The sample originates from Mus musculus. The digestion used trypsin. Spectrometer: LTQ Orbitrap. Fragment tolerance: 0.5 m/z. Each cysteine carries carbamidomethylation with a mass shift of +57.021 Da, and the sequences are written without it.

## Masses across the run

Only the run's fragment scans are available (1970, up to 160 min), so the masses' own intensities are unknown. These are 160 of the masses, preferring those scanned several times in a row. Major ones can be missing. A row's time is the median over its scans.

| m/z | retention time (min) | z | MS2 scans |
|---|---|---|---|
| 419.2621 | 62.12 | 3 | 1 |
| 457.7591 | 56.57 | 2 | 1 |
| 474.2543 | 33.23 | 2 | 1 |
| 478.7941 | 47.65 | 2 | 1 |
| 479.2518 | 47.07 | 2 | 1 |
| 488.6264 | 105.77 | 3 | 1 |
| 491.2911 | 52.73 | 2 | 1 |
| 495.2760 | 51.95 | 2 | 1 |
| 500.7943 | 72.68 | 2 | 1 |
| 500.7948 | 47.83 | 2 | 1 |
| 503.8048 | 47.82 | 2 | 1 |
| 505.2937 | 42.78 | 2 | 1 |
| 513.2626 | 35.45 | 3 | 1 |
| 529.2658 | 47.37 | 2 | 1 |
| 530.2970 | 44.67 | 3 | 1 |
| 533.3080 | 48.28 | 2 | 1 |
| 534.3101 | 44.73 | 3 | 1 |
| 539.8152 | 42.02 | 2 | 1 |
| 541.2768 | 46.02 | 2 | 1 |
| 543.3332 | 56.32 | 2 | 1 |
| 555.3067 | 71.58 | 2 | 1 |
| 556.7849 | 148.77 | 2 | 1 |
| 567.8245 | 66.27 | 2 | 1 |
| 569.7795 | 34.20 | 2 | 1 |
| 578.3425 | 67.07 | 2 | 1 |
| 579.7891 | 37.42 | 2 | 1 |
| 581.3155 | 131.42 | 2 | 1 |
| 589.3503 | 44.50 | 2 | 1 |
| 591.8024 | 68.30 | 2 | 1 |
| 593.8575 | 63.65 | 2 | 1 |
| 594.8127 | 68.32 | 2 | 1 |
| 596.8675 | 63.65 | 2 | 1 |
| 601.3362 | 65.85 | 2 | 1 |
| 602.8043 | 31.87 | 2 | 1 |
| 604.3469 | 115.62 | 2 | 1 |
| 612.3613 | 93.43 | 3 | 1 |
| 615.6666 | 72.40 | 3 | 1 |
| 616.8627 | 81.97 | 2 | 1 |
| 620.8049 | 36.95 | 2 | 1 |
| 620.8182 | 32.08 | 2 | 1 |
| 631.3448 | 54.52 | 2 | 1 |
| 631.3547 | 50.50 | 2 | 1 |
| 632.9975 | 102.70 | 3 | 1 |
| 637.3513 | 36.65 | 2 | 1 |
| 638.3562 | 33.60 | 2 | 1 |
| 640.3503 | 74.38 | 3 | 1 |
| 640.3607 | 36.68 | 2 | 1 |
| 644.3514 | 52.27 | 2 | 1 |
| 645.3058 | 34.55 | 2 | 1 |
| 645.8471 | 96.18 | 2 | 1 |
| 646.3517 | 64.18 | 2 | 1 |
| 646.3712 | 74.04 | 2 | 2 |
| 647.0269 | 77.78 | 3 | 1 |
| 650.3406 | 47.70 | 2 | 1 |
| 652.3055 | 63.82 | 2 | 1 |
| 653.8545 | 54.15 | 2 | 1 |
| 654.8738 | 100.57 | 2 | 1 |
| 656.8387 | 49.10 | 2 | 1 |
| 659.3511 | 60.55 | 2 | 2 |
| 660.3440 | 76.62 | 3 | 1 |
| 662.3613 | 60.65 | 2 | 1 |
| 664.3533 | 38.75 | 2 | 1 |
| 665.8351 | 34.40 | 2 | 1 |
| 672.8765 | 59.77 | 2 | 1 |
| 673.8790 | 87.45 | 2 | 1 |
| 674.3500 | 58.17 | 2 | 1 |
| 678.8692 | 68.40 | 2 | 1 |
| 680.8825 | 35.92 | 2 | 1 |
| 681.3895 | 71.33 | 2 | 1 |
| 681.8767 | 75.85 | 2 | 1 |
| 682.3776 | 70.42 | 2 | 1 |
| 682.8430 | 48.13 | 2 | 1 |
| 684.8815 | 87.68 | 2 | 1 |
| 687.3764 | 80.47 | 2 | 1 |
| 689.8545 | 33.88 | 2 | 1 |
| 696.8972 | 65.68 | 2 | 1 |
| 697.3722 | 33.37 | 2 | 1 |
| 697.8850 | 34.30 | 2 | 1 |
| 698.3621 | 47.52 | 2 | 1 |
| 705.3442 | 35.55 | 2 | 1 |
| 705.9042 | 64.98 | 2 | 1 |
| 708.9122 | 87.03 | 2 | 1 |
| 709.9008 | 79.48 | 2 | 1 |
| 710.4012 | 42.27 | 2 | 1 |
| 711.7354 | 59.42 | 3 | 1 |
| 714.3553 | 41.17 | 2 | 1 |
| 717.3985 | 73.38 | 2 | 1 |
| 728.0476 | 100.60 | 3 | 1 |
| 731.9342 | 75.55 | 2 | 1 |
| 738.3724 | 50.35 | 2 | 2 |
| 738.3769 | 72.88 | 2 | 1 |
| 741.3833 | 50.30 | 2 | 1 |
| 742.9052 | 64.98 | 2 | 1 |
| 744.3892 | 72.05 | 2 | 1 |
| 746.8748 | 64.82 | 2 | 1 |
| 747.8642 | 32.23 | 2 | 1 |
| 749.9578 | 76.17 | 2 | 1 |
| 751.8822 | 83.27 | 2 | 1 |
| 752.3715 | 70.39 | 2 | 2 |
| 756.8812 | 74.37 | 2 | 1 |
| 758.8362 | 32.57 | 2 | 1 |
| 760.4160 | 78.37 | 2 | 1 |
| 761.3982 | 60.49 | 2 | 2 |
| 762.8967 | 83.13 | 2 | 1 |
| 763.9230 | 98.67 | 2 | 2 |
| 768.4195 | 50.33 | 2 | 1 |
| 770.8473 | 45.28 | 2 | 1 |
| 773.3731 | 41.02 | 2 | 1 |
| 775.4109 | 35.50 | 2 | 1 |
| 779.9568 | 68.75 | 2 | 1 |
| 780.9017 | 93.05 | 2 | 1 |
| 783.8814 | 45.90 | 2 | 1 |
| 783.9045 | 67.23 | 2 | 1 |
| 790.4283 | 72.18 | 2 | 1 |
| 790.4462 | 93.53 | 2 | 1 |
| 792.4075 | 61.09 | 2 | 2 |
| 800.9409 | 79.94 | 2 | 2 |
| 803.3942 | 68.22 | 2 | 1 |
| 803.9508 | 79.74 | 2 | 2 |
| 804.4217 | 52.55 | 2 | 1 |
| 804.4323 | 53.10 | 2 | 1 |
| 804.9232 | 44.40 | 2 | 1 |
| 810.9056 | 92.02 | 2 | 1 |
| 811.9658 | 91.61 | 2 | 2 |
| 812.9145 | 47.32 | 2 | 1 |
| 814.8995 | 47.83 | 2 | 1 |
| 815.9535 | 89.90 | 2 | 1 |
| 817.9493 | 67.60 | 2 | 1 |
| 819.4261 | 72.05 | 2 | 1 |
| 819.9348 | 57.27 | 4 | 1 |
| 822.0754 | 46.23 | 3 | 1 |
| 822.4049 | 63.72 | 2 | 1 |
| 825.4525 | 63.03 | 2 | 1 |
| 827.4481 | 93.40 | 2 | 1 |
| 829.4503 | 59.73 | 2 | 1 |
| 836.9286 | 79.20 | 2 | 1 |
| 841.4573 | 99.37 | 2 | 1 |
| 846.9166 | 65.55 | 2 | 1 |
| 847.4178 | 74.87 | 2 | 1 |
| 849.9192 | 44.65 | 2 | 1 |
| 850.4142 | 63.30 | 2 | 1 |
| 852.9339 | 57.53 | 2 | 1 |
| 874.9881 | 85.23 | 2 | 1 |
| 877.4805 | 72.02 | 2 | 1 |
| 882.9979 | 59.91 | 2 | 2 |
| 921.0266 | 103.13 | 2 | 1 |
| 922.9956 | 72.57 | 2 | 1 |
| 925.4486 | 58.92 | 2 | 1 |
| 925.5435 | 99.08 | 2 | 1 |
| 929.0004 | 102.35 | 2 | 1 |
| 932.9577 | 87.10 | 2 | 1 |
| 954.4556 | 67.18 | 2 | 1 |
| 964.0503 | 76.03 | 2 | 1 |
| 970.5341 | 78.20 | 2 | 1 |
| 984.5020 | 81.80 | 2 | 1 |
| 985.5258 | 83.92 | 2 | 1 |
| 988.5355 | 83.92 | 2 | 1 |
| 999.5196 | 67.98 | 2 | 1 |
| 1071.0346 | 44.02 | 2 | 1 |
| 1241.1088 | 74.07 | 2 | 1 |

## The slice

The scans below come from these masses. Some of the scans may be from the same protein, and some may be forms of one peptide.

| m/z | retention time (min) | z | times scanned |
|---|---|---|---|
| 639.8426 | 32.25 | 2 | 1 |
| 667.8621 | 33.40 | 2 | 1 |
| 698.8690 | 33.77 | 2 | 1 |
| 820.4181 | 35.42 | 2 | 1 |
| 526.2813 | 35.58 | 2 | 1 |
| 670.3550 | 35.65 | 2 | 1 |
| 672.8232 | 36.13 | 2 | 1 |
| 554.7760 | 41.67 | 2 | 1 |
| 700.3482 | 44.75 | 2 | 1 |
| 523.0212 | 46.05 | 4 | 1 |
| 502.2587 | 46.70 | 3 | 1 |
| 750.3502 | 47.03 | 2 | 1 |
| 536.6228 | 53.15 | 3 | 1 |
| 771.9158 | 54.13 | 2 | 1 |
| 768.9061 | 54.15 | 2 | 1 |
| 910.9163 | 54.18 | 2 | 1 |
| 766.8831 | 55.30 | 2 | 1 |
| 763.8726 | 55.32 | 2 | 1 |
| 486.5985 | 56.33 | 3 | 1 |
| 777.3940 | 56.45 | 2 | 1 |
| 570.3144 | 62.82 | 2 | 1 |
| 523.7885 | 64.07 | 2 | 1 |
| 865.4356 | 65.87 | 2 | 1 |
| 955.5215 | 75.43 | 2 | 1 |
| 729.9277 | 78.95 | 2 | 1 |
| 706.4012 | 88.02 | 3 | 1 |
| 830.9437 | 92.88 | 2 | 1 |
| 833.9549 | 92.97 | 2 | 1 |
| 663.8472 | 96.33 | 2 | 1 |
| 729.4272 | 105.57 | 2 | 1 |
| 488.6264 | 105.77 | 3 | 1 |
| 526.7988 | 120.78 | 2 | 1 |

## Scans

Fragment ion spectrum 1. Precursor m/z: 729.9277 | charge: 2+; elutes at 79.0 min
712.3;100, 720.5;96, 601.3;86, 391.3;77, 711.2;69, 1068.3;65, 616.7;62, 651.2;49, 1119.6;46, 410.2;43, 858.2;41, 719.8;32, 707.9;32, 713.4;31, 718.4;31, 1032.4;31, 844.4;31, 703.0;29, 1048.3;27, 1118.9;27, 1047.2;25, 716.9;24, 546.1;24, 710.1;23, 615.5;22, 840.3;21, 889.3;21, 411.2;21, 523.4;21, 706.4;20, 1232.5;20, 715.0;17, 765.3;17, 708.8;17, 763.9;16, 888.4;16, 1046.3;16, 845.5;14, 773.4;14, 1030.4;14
Likeliest peptide: LLISGMDQPLPLR[Label:13C(6)] [99%]
Protein: Stimulator of interferon genes protein (Sting1, Q3TBT3)
Annotated peaks: {"y3 +PLR[Label:13C(6)]": 391.3, "y5 +PL": 601.3, "y7 +DQ": 844.4, "y9 +GM": 1032.4, "y10 +S": 1119.6, "y11 +I": 1232.5, "y11^2": 616.7, "b6": 615.5, "b8 +DQ": 858.2, "b10 +PL": 1068.3, "b8-H2O": 840.3, "b7-H2O or y6-NH3": 712.3, "precursor-H2O^2": 720.5, "y7 13C": 845.5}

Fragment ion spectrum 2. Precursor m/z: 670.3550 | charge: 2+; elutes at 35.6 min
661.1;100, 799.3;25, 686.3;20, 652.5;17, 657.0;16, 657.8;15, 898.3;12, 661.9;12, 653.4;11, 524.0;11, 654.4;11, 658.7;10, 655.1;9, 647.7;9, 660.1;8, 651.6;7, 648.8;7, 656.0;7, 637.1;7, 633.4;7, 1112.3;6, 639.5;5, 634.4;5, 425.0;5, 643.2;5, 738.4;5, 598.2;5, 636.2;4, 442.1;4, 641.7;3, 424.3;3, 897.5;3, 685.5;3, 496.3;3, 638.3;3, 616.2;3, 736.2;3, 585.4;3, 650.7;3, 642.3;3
Likeliest peptide: QVDVVITCTGNK[Label:13C(6)] [99%]
Protein: S-adenosylhomocysteine hydrolase-like protein 1 (Ahcyl1, Q80SW1)
Annotated peaks: {"y6": 686.3, "y7 +I": 799.3, "y8 +V": 898.3, "b4": 442.1, "b4-H2O": 424.3, "b6-H2O": 636.2, "b6-NH3": 637.1, "b7-NH3": 738.4, "b8-H2O": 897.5, "precursor-H2O^2": 661.1, "b6-NH3 13C": 638.3}

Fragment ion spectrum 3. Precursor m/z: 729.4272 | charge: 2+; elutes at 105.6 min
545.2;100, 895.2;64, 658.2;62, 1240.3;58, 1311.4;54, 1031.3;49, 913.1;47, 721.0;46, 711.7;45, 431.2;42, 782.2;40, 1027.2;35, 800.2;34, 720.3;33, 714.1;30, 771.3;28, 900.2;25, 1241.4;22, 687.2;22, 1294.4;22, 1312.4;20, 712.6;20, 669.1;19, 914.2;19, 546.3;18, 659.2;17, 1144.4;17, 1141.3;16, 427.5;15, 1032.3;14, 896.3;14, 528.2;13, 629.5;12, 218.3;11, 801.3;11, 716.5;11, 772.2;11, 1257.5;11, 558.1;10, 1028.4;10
Likeliest peptide: TVLIMELINNVAK [99%]
Protein: ATP synthase F(1) complex catalytic subunit beta, mitochondrial (Atp5f1b, P56480)
Annotated peaks: {"y4": 431.2, "y5 +N": 545.2, "y6 +I": 658.2, "y7 +L": 771.3, "y8 +E": 900.2, "y9 +M": 1031.3, "y10 +I": 1144.4, "y11 +L": 1257.5, "y11^2": 629.5, "b5": 558.1, "b6 +E": 687.2, "b7 +L": 800.2, "b8 +I": 913.1, "b9 +N": 1027.2, "b10 +N": 1141.3, "b11 +V": 1240.3, "b12 +A": 1311.4, "y5-NH3": 528.2, "b6-H2O": 669.1, "b7-H2O": 782.2, "b12-NH3": 1294.4, "precursor-H2O^2": 720.3, "precursor-NH3^2": 721.0, "y5 13C": 546.3, "y6 13C": 659.2, "y7 13C": 772.2, "b7 13C": 801.3, "b8 13C": 914.2, "y9 13C": 1032.3, "b11 13C": 1241.4, "b12 13C": 1312.4}

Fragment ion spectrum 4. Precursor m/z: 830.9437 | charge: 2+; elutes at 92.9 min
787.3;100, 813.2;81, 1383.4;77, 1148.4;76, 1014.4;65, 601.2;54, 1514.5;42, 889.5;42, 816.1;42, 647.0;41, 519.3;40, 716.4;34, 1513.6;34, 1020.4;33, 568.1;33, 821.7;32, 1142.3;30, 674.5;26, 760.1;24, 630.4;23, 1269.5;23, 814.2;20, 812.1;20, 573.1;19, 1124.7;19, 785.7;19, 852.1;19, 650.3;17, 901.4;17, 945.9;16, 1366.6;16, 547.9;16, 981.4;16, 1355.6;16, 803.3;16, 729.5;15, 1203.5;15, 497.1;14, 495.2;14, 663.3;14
Likeliest peptide: AVQTLQMELQQIMK [99%]
Protein: Glutamine--fructose-6-phosphate aminotransferase [isomerizing] 1 (Gfpt1, P47856)
Annotated peaks: {"y4": 519.3, "y5 +Q": 647.0, "y6 +L": 760.1, "y7 +E": 889.5, "y8 +M": 1020.4, "y9 +Q": 1148.4, "b8": 901.4, "b9 +L": 1014.4, "b10 +Q": 1142.3, "b12 +QI": 1383.4, "b13 +M": 1514.5, "b5-H2O": 495.2, "b12-NH3": 1366.6, "a12": 1355.6, "precursor-H2O^2": 821.7}

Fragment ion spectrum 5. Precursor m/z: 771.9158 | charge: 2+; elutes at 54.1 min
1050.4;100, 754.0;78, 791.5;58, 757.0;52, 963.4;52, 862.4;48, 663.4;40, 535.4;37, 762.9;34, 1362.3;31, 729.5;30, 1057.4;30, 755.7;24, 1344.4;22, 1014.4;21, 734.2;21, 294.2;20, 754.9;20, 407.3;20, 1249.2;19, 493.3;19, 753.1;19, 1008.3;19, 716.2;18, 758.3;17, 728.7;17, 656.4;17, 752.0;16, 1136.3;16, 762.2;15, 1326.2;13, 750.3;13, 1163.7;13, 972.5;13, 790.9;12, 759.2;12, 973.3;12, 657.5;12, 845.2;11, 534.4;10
Likeliest peptide: YSELSTAQQQLIR[Label:13C(6)] [99%]
Protein: Exportin-T (Xpot, Q9CRT8)
Annotated peaks: {"y2 +IR[Label:13C(6)]": 294.2, "y3 +L": 407.3, "y4 +Q": 535.4, "y5 +Q": 663.4, "y6 +Q": 791.5, "y7 +A": 862.4, "y8 +T": 963.4, "y9 +S": 1050.4, "y10 +L": 1163.7, "b4": 493.3, "b9": 1008.3, "b10 +Q": 1136.3, "b7-H2O": 734.2, "precursor-H2O^2": 762.9}

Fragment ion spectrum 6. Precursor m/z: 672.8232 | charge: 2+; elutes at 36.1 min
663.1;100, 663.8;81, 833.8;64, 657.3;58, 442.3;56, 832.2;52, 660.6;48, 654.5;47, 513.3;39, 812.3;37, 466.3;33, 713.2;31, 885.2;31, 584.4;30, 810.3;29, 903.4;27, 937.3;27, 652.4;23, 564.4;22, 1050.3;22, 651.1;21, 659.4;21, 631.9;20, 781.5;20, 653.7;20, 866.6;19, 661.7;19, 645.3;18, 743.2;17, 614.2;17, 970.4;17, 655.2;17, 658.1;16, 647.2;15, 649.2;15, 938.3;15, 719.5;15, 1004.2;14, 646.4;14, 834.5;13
Likeliest peptide: AATMSAVEAATCR[Label:13C(6)] [99%]
Protein: Pyrroline-5-carboxylate reductase 3 (Pycr3, Q9DCC4)
Annotated peaks: {"y4": 513.3, "y5 +A": 584.4, "y6 +E": 713.2, "y7 +V": 812.3, "y9 +SA": 970.4, "b9": 832.2, "b10 +A": 903.4, "b11 +T": 1004.2, "b7-H2O": 614.2, "b8-H2O": 743.2, "y3 or y8^2": 442.3, "precursor-H2O^2": 663.8}

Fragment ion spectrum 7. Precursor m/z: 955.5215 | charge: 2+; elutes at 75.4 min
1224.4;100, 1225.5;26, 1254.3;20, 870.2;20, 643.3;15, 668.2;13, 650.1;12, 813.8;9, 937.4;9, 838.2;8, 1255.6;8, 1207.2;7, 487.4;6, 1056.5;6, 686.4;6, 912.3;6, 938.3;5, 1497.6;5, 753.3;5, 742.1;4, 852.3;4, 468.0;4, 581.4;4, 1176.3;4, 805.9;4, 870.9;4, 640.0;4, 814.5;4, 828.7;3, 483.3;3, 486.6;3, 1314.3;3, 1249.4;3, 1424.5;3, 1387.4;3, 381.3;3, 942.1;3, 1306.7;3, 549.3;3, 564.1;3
Likeliest peptide: ELGLSSVPASGGLVGVYNGK[Label:13C(6)] [90%]
Protein: Prenylcysteine oxidase 1 (Pcyox1, Q9CQF9)
Annotated peaks: {"y6": 643.3, "y7 +V": 742.1, "y9 +GL": 912.3, "y11 +SG": 1056.5, "y12^2 +A": 564.1, "y13 +P": 1224.4, "y16 +SSV": 1497.6, "y17^2 +L": 805.9, "b7": 686.4, "y8-NH3": 838.2, "b7-H2O": 668.2, "b14-H2O": 1249.4, "y13 13C": 1225.5}

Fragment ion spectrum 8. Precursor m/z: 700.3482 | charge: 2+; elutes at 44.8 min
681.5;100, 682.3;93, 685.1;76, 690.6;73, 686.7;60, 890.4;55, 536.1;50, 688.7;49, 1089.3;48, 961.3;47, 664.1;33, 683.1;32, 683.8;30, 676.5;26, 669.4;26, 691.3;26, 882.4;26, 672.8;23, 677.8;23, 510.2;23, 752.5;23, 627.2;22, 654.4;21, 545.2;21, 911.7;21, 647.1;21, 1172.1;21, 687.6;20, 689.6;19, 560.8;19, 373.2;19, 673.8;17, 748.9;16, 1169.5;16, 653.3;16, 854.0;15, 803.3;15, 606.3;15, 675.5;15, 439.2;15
Likeliest peptide: FYQASTSELYGK[Label:13C(6)] [99%]
Protein: GDP-mannose 4,6 dehydratase (Gmds, Q8K0C9)
Annotated peaks: {"y3 +YGK[Label:13C(6)]": 373.2, "y7": 803.3, "y8 +S": 890.4, "y9 +A": 961.3, "y10 +Q": 1089.3, "y10^2": 545.2, "b3 +FYQ": 439.2, "b4 +A": 510.2, "precursor-H2O^2": 691.3}

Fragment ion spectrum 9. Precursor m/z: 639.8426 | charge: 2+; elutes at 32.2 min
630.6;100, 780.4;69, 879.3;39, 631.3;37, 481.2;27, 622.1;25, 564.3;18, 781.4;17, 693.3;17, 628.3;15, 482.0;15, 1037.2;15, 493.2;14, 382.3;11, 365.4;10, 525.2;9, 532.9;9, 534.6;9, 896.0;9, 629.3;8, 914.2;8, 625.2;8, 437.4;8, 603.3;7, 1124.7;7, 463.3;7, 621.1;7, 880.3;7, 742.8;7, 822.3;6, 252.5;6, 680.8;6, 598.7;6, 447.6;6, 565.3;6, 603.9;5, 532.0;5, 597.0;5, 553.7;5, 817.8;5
Likeliest peptide: GPSGTVSEAQLAR[Label:13C(6)] [99%]
Protein: Myoferlin (Myof, Q69ZN7)
Annotated peaks: {"y3 +LAR[Label:13C(6)]": 365.4, "y4 +Q": 493.2, "y5 +A": 564.3, "y6 +E": 693.3, "y7 +S": 780.4, "y8 +V": 879.3, "y10 +GT": 1037.2, "y11 +S": 1124.7, "b10": 914.2, "b6-H2O": 481.2, "precursor-H2O^2": 630.6, "y5 13C": 565.3, "y7 13C": 781.4, "y8 13C": 880.3}

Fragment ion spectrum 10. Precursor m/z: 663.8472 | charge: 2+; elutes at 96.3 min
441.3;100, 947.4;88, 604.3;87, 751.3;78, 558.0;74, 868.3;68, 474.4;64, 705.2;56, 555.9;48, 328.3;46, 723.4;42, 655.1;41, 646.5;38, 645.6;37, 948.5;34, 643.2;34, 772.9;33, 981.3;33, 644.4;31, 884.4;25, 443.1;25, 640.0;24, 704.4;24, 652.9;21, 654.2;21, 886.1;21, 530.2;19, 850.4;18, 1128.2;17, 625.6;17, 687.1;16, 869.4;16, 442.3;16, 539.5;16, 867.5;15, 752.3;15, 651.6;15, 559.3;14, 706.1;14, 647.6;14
Likeliest peptide: ESYPVFYLFR[Label:13C(6)] [99%]
Protein: Endoplasmic reticulum resident protein 29 (Erp29, P57759)
Annotated peaks: {"y2 +FR[Label:13C(6)]": 328.3, "y3 +L": 441.3, "y4 +Y": 604.3, "y5 +F": 751.3, "y6 +V": 850.4, "y7 +P": 947.4, "y7^2": 474.4, "y8^2 +Y": 555.9, "b6": 723.4, "precursor-H2O^2": 655.1, "y3 13C": 442.3, "y5 13C": 752.3, "y7 13C": 948.5}

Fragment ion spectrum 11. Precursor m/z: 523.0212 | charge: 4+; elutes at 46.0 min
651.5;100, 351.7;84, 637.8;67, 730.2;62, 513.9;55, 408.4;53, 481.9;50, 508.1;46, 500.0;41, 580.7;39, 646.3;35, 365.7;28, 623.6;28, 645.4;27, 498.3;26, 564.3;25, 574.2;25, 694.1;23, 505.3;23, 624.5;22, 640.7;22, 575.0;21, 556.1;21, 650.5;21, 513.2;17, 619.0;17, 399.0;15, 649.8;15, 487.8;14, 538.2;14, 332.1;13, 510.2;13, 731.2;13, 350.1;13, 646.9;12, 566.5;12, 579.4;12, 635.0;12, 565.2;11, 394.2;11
Likeliest peptide: HPDSHQLFIGNLPHEVDK[Label:13C(6)] [99%]
Protein: Ras GTPase-activating protein-binding protein 1 (G3bp1, P97855)
Annotated peaks: {"y6": 730.2, "y9^2 +GNL": 508.1, "y10^2 +I": 564.3, "y11^2 +F": 637.8, "y15^3": 580.7, "y17^3 +PD": 651.5, "b3 +HPD": 350.1, "b5 +SH": 574.2, "b6^2 +Q": 351.7, "b7^2 +L": 408.4, "b8^2 +F": 481.9, "b3-H2O": 332.1, "y6 13C": 731.2}

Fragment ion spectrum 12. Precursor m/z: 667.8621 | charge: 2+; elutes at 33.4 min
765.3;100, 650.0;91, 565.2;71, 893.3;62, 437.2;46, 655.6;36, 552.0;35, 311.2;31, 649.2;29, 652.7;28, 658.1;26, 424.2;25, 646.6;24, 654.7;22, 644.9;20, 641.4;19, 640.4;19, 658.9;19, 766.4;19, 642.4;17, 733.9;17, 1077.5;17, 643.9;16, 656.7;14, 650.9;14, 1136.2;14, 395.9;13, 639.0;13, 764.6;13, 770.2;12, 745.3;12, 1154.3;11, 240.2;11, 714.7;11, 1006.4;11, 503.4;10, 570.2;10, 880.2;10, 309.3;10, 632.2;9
Likeliest peptide: EQALQSLQQQR[Label:13C(6)] [99%]
Protein: Early endosome antigen 1 (Eea1, Q8BL66)
Annotated peaks: {"y3 +QQR[Label:13C(6)]": 437.2, "y4 +Q": 565.2, "y6 +SL": 765.3, "y7 +Q": 893.3, "y8 +L": 1006.4, "y9 +A": 1077.5, "b5": 570.2, "b3-H2O": 311.2, "b4-H2O": 424.2, "y6 13C": 766.4}

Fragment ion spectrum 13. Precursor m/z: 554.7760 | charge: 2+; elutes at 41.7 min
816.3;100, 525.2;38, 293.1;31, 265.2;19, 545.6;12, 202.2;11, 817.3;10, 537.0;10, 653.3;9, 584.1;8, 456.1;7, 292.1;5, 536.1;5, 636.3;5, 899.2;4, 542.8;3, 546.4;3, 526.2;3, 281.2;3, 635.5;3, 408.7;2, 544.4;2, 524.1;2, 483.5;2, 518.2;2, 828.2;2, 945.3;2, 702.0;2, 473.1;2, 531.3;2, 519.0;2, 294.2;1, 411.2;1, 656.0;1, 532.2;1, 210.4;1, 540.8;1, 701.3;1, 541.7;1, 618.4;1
Likeliest peptide: YEYQPFAGK[Label:13C(6)] [99%]
Protein: WD repeat-containing protein 1 (Wdr1, O88342)
Annotated peaks: {"y3 +AGK[Label:13C(6)]": 281.2, "y5 +PF": 525.2, "y6 +Q": 653.3, "y7 +Y": 816.3, "y7^2": 408.7, "y8 +E": 945.3, "b2 +YE": 293.1, "b3 +Y": 456.1, "b4 +Q": 584.1, "b6 +PF": 828.2, "b7 +A": 899.2, "y6-NH3": 636.3, "a2": 265.2, "precursor-H2O^2": 545.6, "y5 13C": 526.2, "y7 13C": 817.3}

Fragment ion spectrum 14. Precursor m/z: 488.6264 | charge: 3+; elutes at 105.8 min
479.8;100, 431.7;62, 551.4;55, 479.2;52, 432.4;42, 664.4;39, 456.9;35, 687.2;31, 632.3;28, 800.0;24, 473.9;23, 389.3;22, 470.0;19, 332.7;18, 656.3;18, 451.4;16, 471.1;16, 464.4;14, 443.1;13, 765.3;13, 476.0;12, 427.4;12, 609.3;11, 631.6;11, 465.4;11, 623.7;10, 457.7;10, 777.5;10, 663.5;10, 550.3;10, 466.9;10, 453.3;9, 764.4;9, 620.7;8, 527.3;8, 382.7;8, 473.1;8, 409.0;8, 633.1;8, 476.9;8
Relative to scan 3, this peptide measures about 6.02 Da heavier. Recurring here: scan 3's b6. Shifted by that mass, divided by the ion's charge: scan 3's y5 to 551.4, y6 to 664.4, y7 to 777.5, y11^2 to 632.3.
Likeliest peptide: TVLIMELINNVAK[Label:13C(6)] [99%]
Protein: ATP synthase F(1) complex catalytic subunit beta, mitochondrial (Atp5f1b, P56480)
Annotated peaks: {"y5": 551.4, "y6 +I": 664.4, "y6^2": 332.7, "y7 +L": 777.5, "y7^2": 389.3, "y11^2": 632.3, "b4": 427.4, "b6 +ME": 687.2, "b11^2": 620.7, "b12^2 +A": 656.3}

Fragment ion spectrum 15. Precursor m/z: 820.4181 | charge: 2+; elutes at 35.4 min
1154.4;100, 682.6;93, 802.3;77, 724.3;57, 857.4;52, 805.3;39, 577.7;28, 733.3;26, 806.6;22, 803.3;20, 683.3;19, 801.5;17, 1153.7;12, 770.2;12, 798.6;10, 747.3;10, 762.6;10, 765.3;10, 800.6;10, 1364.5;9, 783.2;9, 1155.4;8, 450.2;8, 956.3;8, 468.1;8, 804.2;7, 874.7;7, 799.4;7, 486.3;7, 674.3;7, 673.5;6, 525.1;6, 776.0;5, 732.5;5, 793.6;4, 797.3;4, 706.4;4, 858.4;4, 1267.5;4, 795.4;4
Likeliest peptide: SSTPLPTVSSSAENTR[Label:13C(6)] [99%]
Protein: Lamina-associated polypeptide 2, isoforms alpha/zeta (Tmpo, Q61033)
Annotated peaks: {"y4": 525.1, "y6 +SA": 683.3, "y7 +S": 770.2, "y8 +S": 857.4, "y9 +V": 956.3, "y11 +PT": 1154.4, "y11^2": 577.7, "y12 +L": 1267.5, "y13 +P": 1364.5, "y13^2": 682.6, "y14^2 +T": 733.3, "b5": 486.3, "b8 +PTV": 783.2, "y14-H2O^2": 724.3, "b5-H2O": 468.1, "b8-H2O": 765.3, "y8 13C": 858.4, "y11 13C": 1155.4}

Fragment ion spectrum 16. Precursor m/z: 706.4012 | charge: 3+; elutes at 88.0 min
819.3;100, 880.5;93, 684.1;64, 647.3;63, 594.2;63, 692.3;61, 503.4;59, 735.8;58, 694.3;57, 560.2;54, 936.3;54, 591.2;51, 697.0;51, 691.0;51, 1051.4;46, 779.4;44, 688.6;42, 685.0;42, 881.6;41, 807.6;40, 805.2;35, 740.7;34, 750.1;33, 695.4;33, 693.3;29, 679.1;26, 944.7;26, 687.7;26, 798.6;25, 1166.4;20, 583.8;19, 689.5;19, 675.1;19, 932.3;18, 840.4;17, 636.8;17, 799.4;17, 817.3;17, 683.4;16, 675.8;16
Likeliest peptide: GLPGIAGALGEPGPLGISGPPGAR[Label:13C(6)] [90%]
Protein: Collagen alpha-2(I) chain (Col1a2, Q01149)
Annotated peaks: {"y5": 503.4, "y6 +G": 560.2, "y7 +S": 647.3, "y9 +GI": 817.3, "y13^2": 591.2, "y15^2 +GE": 684.1, "y16^2 +L": 740.7, "y18^2 +GA": 805.2, "y19^2 +A": 840.4, "b11": 936.3, "b14^2 +PGP": 594.2, "b16^2 +LG": 679.1, "b17^2 +I": 735.8, "b18^2 +S": 779.4, "y15-NH3^2 or y15-H2O^2": 675.8, "b10 or b19^2": 807.6}

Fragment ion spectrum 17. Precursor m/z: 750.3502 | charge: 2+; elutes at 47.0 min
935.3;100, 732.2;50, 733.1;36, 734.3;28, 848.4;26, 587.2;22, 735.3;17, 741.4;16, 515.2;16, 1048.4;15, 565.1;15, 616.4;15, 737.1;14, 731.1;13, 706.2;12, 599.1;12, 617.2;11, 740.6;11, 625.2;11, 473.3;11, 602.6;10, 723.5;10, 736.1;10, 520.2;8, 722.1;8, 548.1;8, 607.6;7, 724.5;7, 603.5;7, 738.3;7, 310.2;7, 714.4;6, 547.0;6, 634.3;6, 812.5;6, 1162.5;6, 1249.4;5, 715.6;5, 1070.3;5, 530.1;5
Likeliest peptide: YSSNLSNFNYER[Label:13C(6)] [99%]
Protein: Apoptosis inhibitor 5 (Api5, O35841)
Annotated peaks: {"y3 +YER[Label:13C(6)]": 473.3, "y4 +N": 587.2, "y6 +NF": 848.4, "y7 +S": 935.3, "y8 +L": 1048.4, "y10 +SN": 1249.4, "y10^2": 625.2, "b5": 565.1, "y10-H2O^2": 616.4, "b5-H2O": 547.0, "b5-NH3": 548.1, "b6-H2O": 634.3, "precursor-H2O^2": 741.4}

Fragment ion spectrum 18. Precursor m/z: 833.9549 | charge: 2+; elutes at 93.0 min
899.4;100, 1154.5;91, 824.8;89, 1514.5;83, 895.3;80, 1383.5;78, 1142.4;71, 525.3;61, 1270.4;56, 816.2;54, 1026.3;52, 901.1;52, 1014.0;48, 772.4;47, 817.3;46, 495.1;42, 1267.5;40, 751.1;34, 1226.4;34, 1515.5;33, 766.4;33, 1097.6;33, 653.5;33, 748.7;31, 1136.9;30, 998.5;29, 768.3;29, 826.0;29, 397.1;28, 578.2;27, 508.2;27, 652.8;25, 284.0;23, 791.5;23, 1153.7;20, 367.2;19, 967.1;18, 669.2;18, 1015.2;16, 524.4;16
Relative to scan 4, this peptide measures about 6.02 Da heavier. Recurring here: that scan's b8, b10, b12 and b13. Shifted by that mass: that scan's y4 to 525.3, y5 to 653.5, y6 to 766.4, y7 to 895.3, y8 to 1026.3.
Likeliest peptide: AVQTLQMELQQIMK[Label:13C(6)] [99%]
Protein: Glutamine--fructose-6-phosphate aminotransferase [isomerizing] 1 (Gfpt1, P47856)
Annotated peaks: {"y2 +MK[Label:13C(6)]": 284.0, "y3 +I": 397.1, "y4 +Q": 525.3, "y5 +Q": 653.5, "y6 +L": 766.4, "y7 +E": 895.3, "y8 +M": 1026.3, "y9 +Q": 1154.5, "y9^2": 578.2, "y10 +L": 1267.5, "y12^2 +QT": 748.7, "b7": 772.4, "b8 +E": 901.1, "b10 +LQ": 1142.4, "b11 +Q": 1270.4, "b12 +I": 1383.5, "b13 +M": 1514.5, "y4-NH3": 508.2, "b5-H2O": 495.1, "precursor-H2O^2": 824.8, "b13 13C": 1515.5}

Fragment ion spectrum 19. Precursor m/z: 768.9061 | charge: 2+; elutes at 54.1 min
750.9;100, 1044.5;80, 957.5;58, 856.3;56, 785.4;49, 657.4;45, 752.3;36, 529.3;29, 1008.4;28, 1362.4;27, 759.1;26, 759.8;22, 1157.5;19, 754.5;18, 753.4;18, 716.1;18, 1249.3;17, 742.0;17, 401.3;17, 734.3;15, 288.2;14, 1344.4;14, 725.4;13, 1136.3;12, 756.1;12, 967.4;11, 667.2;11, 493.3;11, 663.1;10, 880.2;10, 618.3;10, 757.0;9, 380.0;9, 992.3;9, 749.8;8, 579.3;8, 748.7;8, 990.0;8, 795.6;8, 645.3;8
Relative to scan 5, the neutral mass is about 6.02 Da lighter. Shared peaks include scan 5's b4, b9 and b10. Shifted by that mass: that scan's y2 to 288.2, y3 to 401.3, y4 to 529.3, y5 to 657.4, y6 to 785.4.
Likeliest peptide: YSELSTAQQQLIR [99%]
Protein: Exportin-T (Xpot, Q9CRT8)
Annotated peaks: {"y2 +IR": 288.2, "y3 +L": 401.3, "y4 +Q": 529.3, "y5 +Q": 657.4, "y6 +Q": 785.4, "y7 +A": 856.3, "y8 +T": 957.5, "y9 +S": 1044.5, "y10 +L": 1157.5, "y10^2": 579.3, "b3 +YSE": 380.0, "b4 +L": 493.3, "b7 +STA": 752.3, "b8 +Q": 880.2, "b9 +Q": 1008.4, "b10 +Q": 1136.3, "b11 +L": 1249.3, "b12 +I": 1362.4, "b6-H2O": 663.1, "b7-H2O": 734.3, "precursor-H2O^2": 759.8, "b7 13C": 753.4}

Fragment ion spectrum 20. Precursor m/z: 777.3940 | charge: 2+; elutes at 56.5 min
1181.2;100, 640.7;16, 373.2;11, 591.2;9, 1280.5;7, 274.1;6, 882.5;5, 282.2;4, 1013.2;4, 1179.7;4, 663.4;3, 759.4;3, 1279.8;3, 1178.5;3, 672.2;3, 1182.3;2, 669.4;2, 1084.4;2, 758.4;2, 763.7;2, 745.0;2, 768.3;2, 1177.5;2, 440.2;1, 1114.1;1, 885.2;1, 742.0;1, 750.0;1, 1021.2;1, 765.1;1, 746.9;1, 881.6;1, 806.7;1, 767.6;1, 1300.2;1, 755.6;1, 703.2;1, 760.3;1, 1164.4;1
Likeliest peptide: LCVPAMNVNDSVTK[Label:13C(6)] [99%]
Protein: S-adenosylhomocysteine hydrolase-like protein 1 (Ahcyl1, Q80SW1) (or a close relative)
Annotated peaks: {"y4": 440.2, "y6 +ND": 669.4, "y8 +NV": 882.5, "y9 +M": 1013.2, "y10 +A": 1084.4, "y11 +P": 1181.2, "y11^2": 591.2, "y12 +V": 1280.5, "y12^2": 640.7, "b2 +LC": 274.1, "b3 +V": 373.2, "b6 +PAM": 672.2, "a7": 758.4, "y11 13C": 1182.3}

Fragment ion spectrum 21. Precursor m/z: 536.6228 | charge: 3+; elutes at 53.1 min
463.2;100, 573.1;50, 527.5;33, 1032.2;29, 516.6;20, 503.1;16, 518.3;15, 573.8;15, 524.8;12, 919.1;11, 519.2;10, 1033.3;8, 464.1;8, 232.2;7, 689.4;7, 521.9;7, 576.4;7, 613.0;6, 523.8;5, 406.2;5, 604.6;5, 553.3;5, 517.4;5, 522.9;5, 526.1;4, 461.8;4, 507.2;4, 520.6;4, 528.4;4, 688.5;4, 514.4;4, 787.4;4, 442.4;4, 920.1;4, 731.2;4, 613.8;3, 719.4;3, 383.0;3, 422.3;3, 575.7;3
Likeliest peptide: YSPNTQVEILPQGR[Label:13C(6)] [85%]
Protein: Macrophage-capping protein (Capg, P24452)
Annotated peaks: {"y4": 463.2, "y5 +L": 576.4, "y6 +I": 689.4, "b8": 919.1, "b9 +I": 1032.2, "b9^2": 516.6, "b10^2 +L": 573.1, "y4 13C": 464.1, "b8 13C": 920.1, "b9 13C": 1033.3}

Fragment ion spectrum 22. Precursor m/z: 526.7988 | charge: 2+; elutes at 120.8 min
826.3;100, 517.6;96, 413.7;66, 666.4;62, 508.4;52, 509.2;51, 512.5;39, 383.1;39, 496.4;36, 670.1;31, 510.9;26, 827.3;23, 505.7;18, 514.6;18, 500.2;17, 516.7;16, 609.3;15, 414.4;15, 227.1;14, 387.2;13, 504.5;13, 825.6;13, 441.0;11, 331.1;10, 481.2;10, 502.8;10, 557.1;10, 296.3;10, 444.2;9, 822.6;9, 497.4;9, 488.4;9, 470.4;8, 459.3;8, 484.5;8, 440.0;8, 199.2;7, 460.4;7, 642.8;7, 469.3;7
Likeliest peptide: LLCGLLSDR[Label:13C(6)] [99%]
Protein: Macrophage migration inhibitory factor (Mif, P34884)
Annotated peaks: {"y3 +SDR[Label:13C(6)]": 383.1, "y4 +L": 496.4, "y5 +L": 609.3, "y6 +G": 666.4, "y7 +C": 826.3, "y7^2": 413.7, "y8^2 +L": 470.4, "b2 +LL": 227.1, "b3 +C": 387.2, "b4 +G": 444.2, "b5 +L": 557.1, "b6 +L": 670.1, "a2": 199.2, "y2 or y5-H2O^2": 296.3, "precursor-H2O^2": 517.6, "y4 13C": 497.4, "y7 13C": 827.3}

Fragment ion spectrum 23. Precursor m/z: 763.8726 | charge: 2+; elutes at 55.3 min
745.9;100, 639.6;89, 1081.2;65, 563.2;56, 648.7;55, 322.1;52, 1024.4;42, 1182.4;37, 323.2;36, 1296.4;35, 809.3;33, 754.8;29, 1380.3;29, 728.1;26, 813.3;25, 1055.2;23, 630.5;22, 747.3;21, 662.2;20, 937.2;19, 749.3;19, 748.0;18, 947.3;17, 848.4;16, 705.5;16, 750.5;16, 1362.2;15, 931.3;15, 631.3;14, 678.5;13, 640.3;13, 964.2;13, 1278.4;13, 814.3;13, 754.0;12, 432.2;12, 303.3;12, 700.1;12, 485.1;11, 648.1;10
Likeliest peptide: VMNTGSQFVMEGVK [99%]
Protein: Sec1 family domain-containing protein 1 (Scfd1, Q8BRF7)
Annotated peaks: {"y4": 432.2, "y5 +M": 563.2, "y6 +V": 662.2, "y7 +F": 809.3, "y8 +Q": 937.2, "y9 +S": 1024.4, "y10 +G": 1081.2, "y11 +T": 1182.4, "y12 +N": 1296.4, "y12^2": 648.7, "b9": 964.2, "b13": 1380.3, "y12-H2O": 1278.4, "b5-H2O": 485.1, "b7-H2O": 700.1, "b9-NH3": 947.3, "precursor-H2O^2": 754.8}

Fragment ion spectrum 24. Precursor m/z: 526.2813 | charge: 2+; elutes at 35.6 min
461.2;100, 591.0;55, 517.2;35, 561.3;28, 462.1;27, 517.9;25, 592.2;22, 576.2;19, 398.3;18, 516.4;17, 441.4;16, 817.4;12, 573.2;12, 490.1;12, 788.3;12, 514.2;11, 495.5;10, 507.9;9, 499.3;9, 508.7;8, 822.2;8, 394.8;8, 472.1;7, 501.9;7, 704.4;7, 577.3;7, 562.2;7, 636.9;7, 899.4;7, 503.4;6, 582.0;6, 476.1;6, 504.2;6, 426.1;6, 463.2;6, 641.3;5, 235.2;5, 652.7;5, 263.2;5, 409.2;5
Likeliest peptide: FSLQDPPNK[Label:13C(6)] [99%]
Protein: UDP-glucose 6-dehydrogenase (Ugdh, O70475)
Annotated peaks: {"y4": 461.2, "y5 +D": 576.2, "y6 +Q": 704.4, "y7 +L": 817.4, "y7^2": 409.2, "b4": 476.1, "b5 +D": 591.0, "b8 +PPN": 899.4, "b5-H2O": 573.2, "precursor-H2O^2": 517.2, "y4 13C": 462.1, "y5 13C": 577.3, "b5 13C": 592.2}

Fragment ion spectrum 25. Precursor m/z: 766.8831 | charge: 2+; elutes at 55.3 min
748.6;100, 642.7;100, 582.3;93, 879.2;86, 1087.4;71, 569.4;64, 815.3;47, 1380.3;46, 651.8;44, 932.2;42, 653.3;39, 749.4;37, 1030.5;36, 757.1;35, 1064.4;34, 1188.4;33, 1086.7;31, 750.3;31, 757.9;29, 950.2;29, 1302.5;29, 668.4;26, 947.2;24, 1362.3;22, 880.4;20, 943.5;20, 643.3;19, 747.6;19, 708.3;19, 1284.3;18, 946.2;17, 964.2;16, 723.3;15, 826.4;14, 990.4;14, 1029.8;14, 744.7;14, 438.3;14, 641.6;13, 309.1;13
Relative to scan 23, this peptide measures about 6.02 Da heavier. Shared peaks include scan 23's b9 and b13. Shifted by that mass: scan 23's y4 to 438.3, y5 to 569.4, y6 to 668.4, y7 to 815.3, y8 to 943.5.
Likeliest peptide: VMNTGSQFVMEGVK[Label:13C(6)] [99%]
Protein: Sec1 family domain-containing protein 1 (Scfd1, Q8BRF7)
Annotated peaks: {"y3 +GVK[Label:13C(6)]": 309.1, "y4 +E": 438.3, "y5 +M": 569.4, "y6 +V": 668.4, "y7 +F": 815.3, "y8 +Q": 943.5, "y9 +S": 1030.5, "y10 +G": 1087.4, "y11 +T": 1188.4, "y12 +N": 1302.5, "y12^2": 651.8, "b9": 964.2, "b13": 1380.3, "y13-H2O^2": 708.3, "b9-H2O": 946.2, "b9-NH3": 947.2, "b13-H2O": 1362.3}

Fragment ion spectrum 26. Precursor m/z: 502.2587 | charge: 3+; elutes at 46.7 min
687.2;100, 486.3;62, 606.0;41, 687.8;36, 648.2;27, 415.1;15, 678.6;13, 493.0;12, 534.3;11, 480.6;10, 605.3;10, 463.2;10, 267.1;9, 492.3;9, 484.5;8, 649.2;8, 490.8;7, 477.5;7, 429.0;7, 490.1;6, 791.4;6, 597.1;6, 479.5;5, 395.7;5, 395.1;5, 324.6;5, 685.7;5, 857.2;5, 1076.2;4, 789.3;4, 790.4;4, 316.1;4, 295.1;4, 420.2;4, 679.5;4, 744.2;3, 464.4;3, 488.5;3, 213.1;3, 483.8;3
Likeliest peptide: MYK[Label:13C(6)]EEGLNAFYK[Label:13C(6)] [99%]
Protein: Solute carrier family 25 member 3 (Slc25a3, Q8VEM8)
Annotated peaks: {"y2 +YK[Label:13C(6)]": 316.1, "y3 +F": 463.2, "y4 +A": 534.3, "y5 +N": 648.2, "y5^2": 324.6, "y9": 1076.2, "y10^2 +K[Label:13C(6)]": 606.0, "y11^2 +Y": 687.8, "b2 +MY": 295.1, "b6": 744.2, "b7 +L": 857.2, "b8^2 +N": 486.3, "b7-H2O^2": 420.2, "a2": 267.1, "y11-H2O^2 or y11-NH3^2": 678.6, "y3 13C": 464.4, "y5 13C": 649.2}

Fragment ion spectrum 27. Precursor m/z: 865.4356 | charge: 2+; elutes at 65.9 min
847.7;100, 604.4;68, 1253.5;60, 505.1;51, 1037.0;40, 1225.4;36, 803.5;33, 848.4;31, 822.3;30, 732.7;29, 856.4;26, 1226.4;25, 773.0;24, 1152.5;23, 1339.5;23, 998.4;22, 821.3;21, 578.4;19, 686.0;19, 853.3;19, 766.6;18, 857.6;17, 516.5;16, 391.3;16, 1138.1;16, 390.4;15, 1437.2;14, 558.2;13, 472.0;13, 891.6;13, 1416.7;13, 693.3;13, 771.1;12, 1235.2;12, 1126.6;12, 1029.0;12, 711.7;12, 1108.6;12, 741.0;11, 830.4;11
Likeliest peptide: GQQYTDSFAQVNPLR[Label:13C(6)] [99%]
Protein: Glutathione S-transferase theta-3 (Gstt3, Q99L20)
Annotated peaks: {"y3 +PLR[Label:13C(6)]": 391.3, "y4 +N": 505.1, "y5 +V": 604.4, "y7 +AQ": 803.5, "y10 +DSF": 1152.5, "y11 +T": 1253.5, "y12 +Y": 1416.7, "y13^2 +Q": 773.0, "b5": 578.4, "b6 +D": 693.3, "b9 +SFA": 998.4, "b10 +Q": 1126.6, "b11 +V": 1225.4, "b12 +N": 1339.5, "b10-H2O": 1108.6, "precursor-H2O^2": 856.4, "b11 13C": 1226.4}

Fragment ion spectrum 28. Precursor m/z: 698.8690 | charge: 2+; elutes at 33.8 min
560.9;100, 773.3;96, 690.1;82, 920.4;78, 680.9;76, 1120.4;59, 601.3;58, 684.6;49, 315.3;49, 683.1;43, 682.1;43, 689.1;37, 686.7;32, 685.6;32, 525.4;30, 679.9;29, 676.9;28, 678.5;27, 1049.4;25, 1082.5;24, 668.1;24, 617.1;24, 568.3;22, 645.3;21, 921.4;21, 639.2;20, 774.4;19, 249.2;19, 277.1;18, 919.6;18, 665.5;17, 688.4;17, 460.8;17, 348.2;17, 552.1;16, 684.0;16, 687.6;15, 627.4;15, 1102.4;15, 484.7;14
Likeliest peptide: YLAEFATGNDR[Label:13C(6)]K[Label:13C(6)] [99%]
Protein: 14-3-3 protein epsilon (Ywhae, P62259)
Annotated peaks: {"y2 +R[Label:13C(6)]K[Label:13C(6)]": 315.3, "y5 +GND": 601.3, "y7 +AT": 773.3, "y8 +F": 920.4, "y8^2": 460.8, "y9 +E": 1049.4, "y9^2": 525.4, "y10 +A": 1120.4, "y10^2": 560.9, "b2 +YL": 277.1, "b3 +A": 348.2, "y10-H2O": 1102.4, "a2": 249.2, "precursor-H2O^2": 690.1, "y7 13C": 774.4, "y8 13C": 921.4}

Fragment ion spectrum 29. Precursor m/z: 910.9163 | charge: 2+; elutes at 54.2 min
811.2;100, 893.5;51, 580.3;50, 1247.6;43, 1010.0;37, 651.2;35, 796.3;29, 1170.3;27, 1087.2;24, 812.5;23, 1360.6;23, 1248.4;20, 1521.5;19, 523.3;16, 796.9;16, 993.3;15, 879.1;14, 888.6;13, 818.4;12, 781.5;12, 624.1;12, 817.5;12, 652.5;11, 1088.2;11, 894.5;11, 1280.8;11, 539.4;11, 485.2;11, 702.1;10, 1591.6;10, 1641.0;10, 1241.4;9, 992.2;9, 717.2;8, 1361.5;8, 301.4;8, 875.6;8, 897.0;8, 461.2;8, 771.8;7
Likeliest peptide: TQACLCYICAGNVER[Label:13C(6)] [99%]
Protein: Protein transport protein Sec31A (Sec31a, Q3UPL0)
Annotated peaks: {"y4": 523.3, "y5 +G": 580.3, "y6 +A": 651.2, "y7 +C": 811.2, "y9 +YI": 1087.2, "y10 +C": 1247.6, "y10^2": 624.1, "y11 +L": 1360.6, "y13 +AC": 1591.6, "y13^2": 796.3, "b4": 461.2, "b7 +LCY": 897.0, "b8 +I": 1010.0, "b9 +C": 1170.3, "b10 +A": 1241.4, "b6-NH3": 717.2, "b8-H2O": 992.2, "b8-NH3": 993.3, "y9 13C": 1088.2, "y11 13C": 1361.5}

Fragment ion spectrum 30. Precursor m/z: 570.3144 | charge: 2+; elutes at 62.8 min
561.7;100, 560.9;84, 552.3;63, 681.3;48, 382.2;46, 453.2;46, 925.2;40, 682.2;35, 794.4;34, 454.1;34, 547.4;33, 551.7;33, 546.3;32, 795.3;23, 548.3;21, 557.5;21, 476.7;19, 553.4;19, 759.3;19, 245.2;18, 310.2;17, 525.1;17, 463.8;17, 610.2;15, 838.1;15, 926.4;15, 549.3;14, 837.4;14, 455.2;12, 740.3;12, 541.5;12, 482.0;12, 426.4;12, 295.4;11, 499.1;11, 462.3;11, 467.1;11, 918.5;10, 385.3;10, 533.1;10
Likeliest peptide: LTMLDIASNR[Label:13C(6)] [99%]
Protein: Protein phosphatase 1 regulatory subunit 7 (Ppp1r7, Q3UM45)
Annotated peaks: {"y3 +SNR[Label:13C(6)]": 382.2, "y4 +A": 453.2, "y6 +DI": 681.3, "y7 +L": 794.4, "b7-H2O": 740.3, "precursor-H2O^2": 561.7, "y7 13C": 795.3}

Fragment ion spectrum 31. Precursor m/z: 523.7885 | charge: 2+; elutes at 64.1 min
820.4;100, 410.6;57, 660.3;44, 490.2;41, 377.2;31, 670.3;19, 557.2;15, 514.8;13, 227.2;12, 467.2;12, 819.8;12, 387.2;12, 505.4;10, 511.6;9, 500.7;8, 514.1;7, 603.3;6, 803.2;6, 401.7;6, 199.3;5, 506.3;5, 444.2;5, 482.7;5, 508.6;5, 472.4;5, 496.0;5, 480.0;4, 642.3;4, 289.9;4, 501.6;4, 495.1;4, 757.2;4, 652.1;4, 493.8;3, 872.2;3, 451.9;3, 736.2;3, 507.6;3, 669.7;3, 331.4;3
Relative to scan 22, the neutral mass is about 6.02 Da lighter. Shared peaks include scan 22's b2, b3, b4, b5 and b6. Moved by the same mass: that scan's y3 to 377.2, y4 to 490.2, y5 to 603.3, y6 to 660.3, y7 to 820.4.
Likeliest peptide: LLCGLLSDR [99%]
Protein: Macrophage migration inhibitory factor (Mif, P34884)
Annotated peaks: {"y3 +SDR": 377.2, "y4 +L": 490.2, "y5 +L": 603.3, "y6 +G": 660.3, "y7 +C": 820.4, "y7^2": 410.6, "y8^2 +L": 467.2, "b2 +LL": 227.2, "b3 +C": 387.2, "b4 +G": 444.2, "b5 +L": 557.2, "b6 +L": 670.3, "a2": 199.3, "precursor-H2O^2": 514.8}

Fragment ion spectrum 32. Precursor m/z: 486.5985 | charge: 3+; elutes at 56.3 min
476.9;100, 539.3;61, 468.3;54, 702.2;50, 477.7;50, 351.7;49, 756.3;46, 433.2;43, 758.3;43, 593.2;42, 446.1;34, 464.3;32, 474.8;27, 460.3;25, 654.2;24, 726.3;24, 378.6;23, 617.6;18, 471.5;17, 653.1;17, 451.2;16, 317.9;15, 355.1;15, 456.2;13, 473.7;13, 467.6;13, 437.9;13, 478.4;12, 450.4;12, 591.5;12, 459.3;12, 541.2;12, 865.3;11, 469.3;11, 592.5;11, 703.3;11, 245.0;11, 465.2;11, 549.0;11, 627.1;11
Likeliest peptide: K[Label:13C(6)]SEIEYYAMLAK[Label:13C(6)] [99%]
Protein: Large ribosomal subunit protein eL30 (Rpl30, P62889)
Annotated peaks: {"y4": 468.3, "y5 +A": 539.3, "y6 +Y": 702.2, "y6^2": 351.7, "y7 +Y": 865.3, "y7^2": 433.2, "b4": 464.3, "b5 +E": 593.2, "b6 +Y": 756.3, "b6^2": 378.6, "b7^2 +Y": 460.3, "b10^2 +AML": 617.6, "b4-H2O": 446.1, "y4-NH3 or b7-H2O^2": 451.2, "b11^2 or y11-H2O^2": 653.1, "b4 13C": 465.2, "y4 13C": 469.3, "y6 13C": 703.3}

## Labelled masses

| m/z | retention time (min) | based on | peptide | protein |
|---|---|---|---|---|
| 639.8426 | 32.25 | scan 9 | GPSGTVSEAQLAR[Label:13C(6)] | Myof |
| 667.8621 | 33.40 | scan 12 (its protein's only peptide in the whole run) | EQALQSLQQQR[Label:13C(6)] | Eea1 (rests on one peptide) |
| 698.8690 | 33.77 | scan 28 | YLAEFATGNDR[Label:13C(6)]K[Label:13C(6)] | Ywhae |
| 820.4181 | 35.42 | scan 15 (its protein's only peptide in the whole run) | SSTPLPTVSSSAENTR[Label:13C(6)] | Tmpo (rests on one peptide) |
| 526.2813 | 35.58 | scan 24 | FSLQDPPNK[Label:13C(6)] | Ugdh |
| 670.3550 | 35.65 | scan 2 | QVDVVITCTGNK[Label:13C(6)] | Ahcyl1 |
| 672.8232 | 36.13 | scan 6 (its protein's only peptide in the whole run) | AATMSAVEAATCR[Label:13C(6)] | Pycr3 (rests on one peptide) |
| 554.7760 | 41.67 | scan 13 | YEYQPFAGK[Label:13C(6)] | Wdr1 |
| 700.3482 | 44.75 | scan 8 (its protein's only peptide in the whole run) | FYQASTSELYGK[Label:13C(6)] | Gmds (rests on one peptide) |
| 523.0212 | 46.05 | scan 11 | HPDSHQLFIGNLPHEVDK[Label:13C(6)] | G3bp1 |
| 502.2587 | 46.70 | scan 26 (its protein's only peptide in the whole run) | MYK[Label:13C(6)]EEGLNAFYK[Label:13C(6)] | Slc25a3 (rests on one peptide) |
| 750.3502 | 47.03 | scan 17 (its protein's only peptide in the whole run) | YSSNLSNFNYER[Label:13C(6)] | Api5 (rests on one peptide) |
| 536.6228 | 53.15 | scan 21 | YSPNTQVEILPQGR[Label:13C(6)] | Capg |
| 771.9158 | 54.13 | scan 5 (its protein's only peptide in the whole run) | YSELSTAQQQLIR[Label:13C(6)] | Xpot (rests on one peptide) |
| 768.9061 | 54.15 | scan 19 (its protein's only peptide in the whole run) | YSELSTAQQQLIR | Xpot (rests on one peptide) |
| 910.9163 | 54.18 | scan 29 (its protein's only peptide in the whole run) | TQACLCYICAGNVER[Label:13C(6)] | Sec31a (rests on one peptide) |
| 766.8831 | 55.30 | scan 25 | VMNTGSQFVMEGVK[Label:13C(6)] | Scfd1 |
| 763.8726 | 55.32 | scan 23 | VMNTGSQFVMEGVK | Scfd1 |
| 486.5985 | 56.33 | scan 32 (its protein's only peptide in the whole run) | K[Label:13C(6)]SEIEYYAMLAK[Label:13C(6)] | Rpl30 (rests on one peptide) |
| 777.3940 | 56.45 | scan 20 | LCVPAMNVNDSVTK[Label:13C(6)] | Ahcyl1 (or a close relative) |
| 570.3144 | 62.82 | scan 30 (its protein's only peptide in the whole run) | LTMLDIASNR[Label:13C(6)] | Ppp1r7 (rests on one peptide) |
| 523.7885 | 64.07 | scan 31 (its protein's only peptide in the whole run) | LLCGLLSDR | Mif (rests on one peptide) |
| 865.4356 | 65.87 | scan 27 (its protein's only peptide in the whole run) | GQQYTDSFAQVNPLR[Label:13C(6)] | Gstt3 (rests on one peptide) |
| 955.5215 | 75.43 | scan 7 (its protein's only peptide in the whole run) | ELGLSSVPASGGLVGVYNGK[Label:13C(6)] | Pcyox1 (rests on one peptide) |
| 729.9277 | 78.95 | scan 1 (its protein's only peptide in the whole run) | LLISGMDQPLPLR[Label:13C(6)] | Sting1 (rests on one peptide) |
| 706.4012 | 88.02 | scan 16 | GLPGIAGALGEPGPLGISGPPGAR[Label:13C(6)] | Col1a2 |
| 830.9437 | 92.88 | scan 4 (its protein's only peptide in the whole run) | AVQTLQMELQQIMK | Gfpt1 (rests on one peptide) |
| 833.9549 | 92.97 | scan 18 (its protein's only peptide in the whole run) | AVQTLQMELQQIMK[Label:13C(6)] | Gfpt1 (rests on one peptide) |
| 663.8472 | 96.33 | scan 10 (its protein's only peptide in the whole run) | ESYPVFYLFR[Label:13C(6)] | Erp29 (rests on one peptide) |
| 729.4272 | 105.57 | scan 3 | TVLIMELINNVAK | Atp5f1b |
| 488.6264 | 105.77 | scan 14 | TVLIMELINNVAK[Label:13C(6)] | Atp5f1b |
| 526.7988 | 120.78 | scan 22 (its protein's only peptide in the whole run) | LLCGLLSDR[Label:13C(6)] | Mif (rests on one peptide) |

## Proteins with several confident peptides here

- Scans 2 and 20: 2 peptides of S-adenosylhomocysteine hydrolase-like protein 1 (Ahcyl1, Q80SW1). These scans cover residues 271-284 and 366-377 of its 530 residues. 1 of the peptides could also come from a close relative.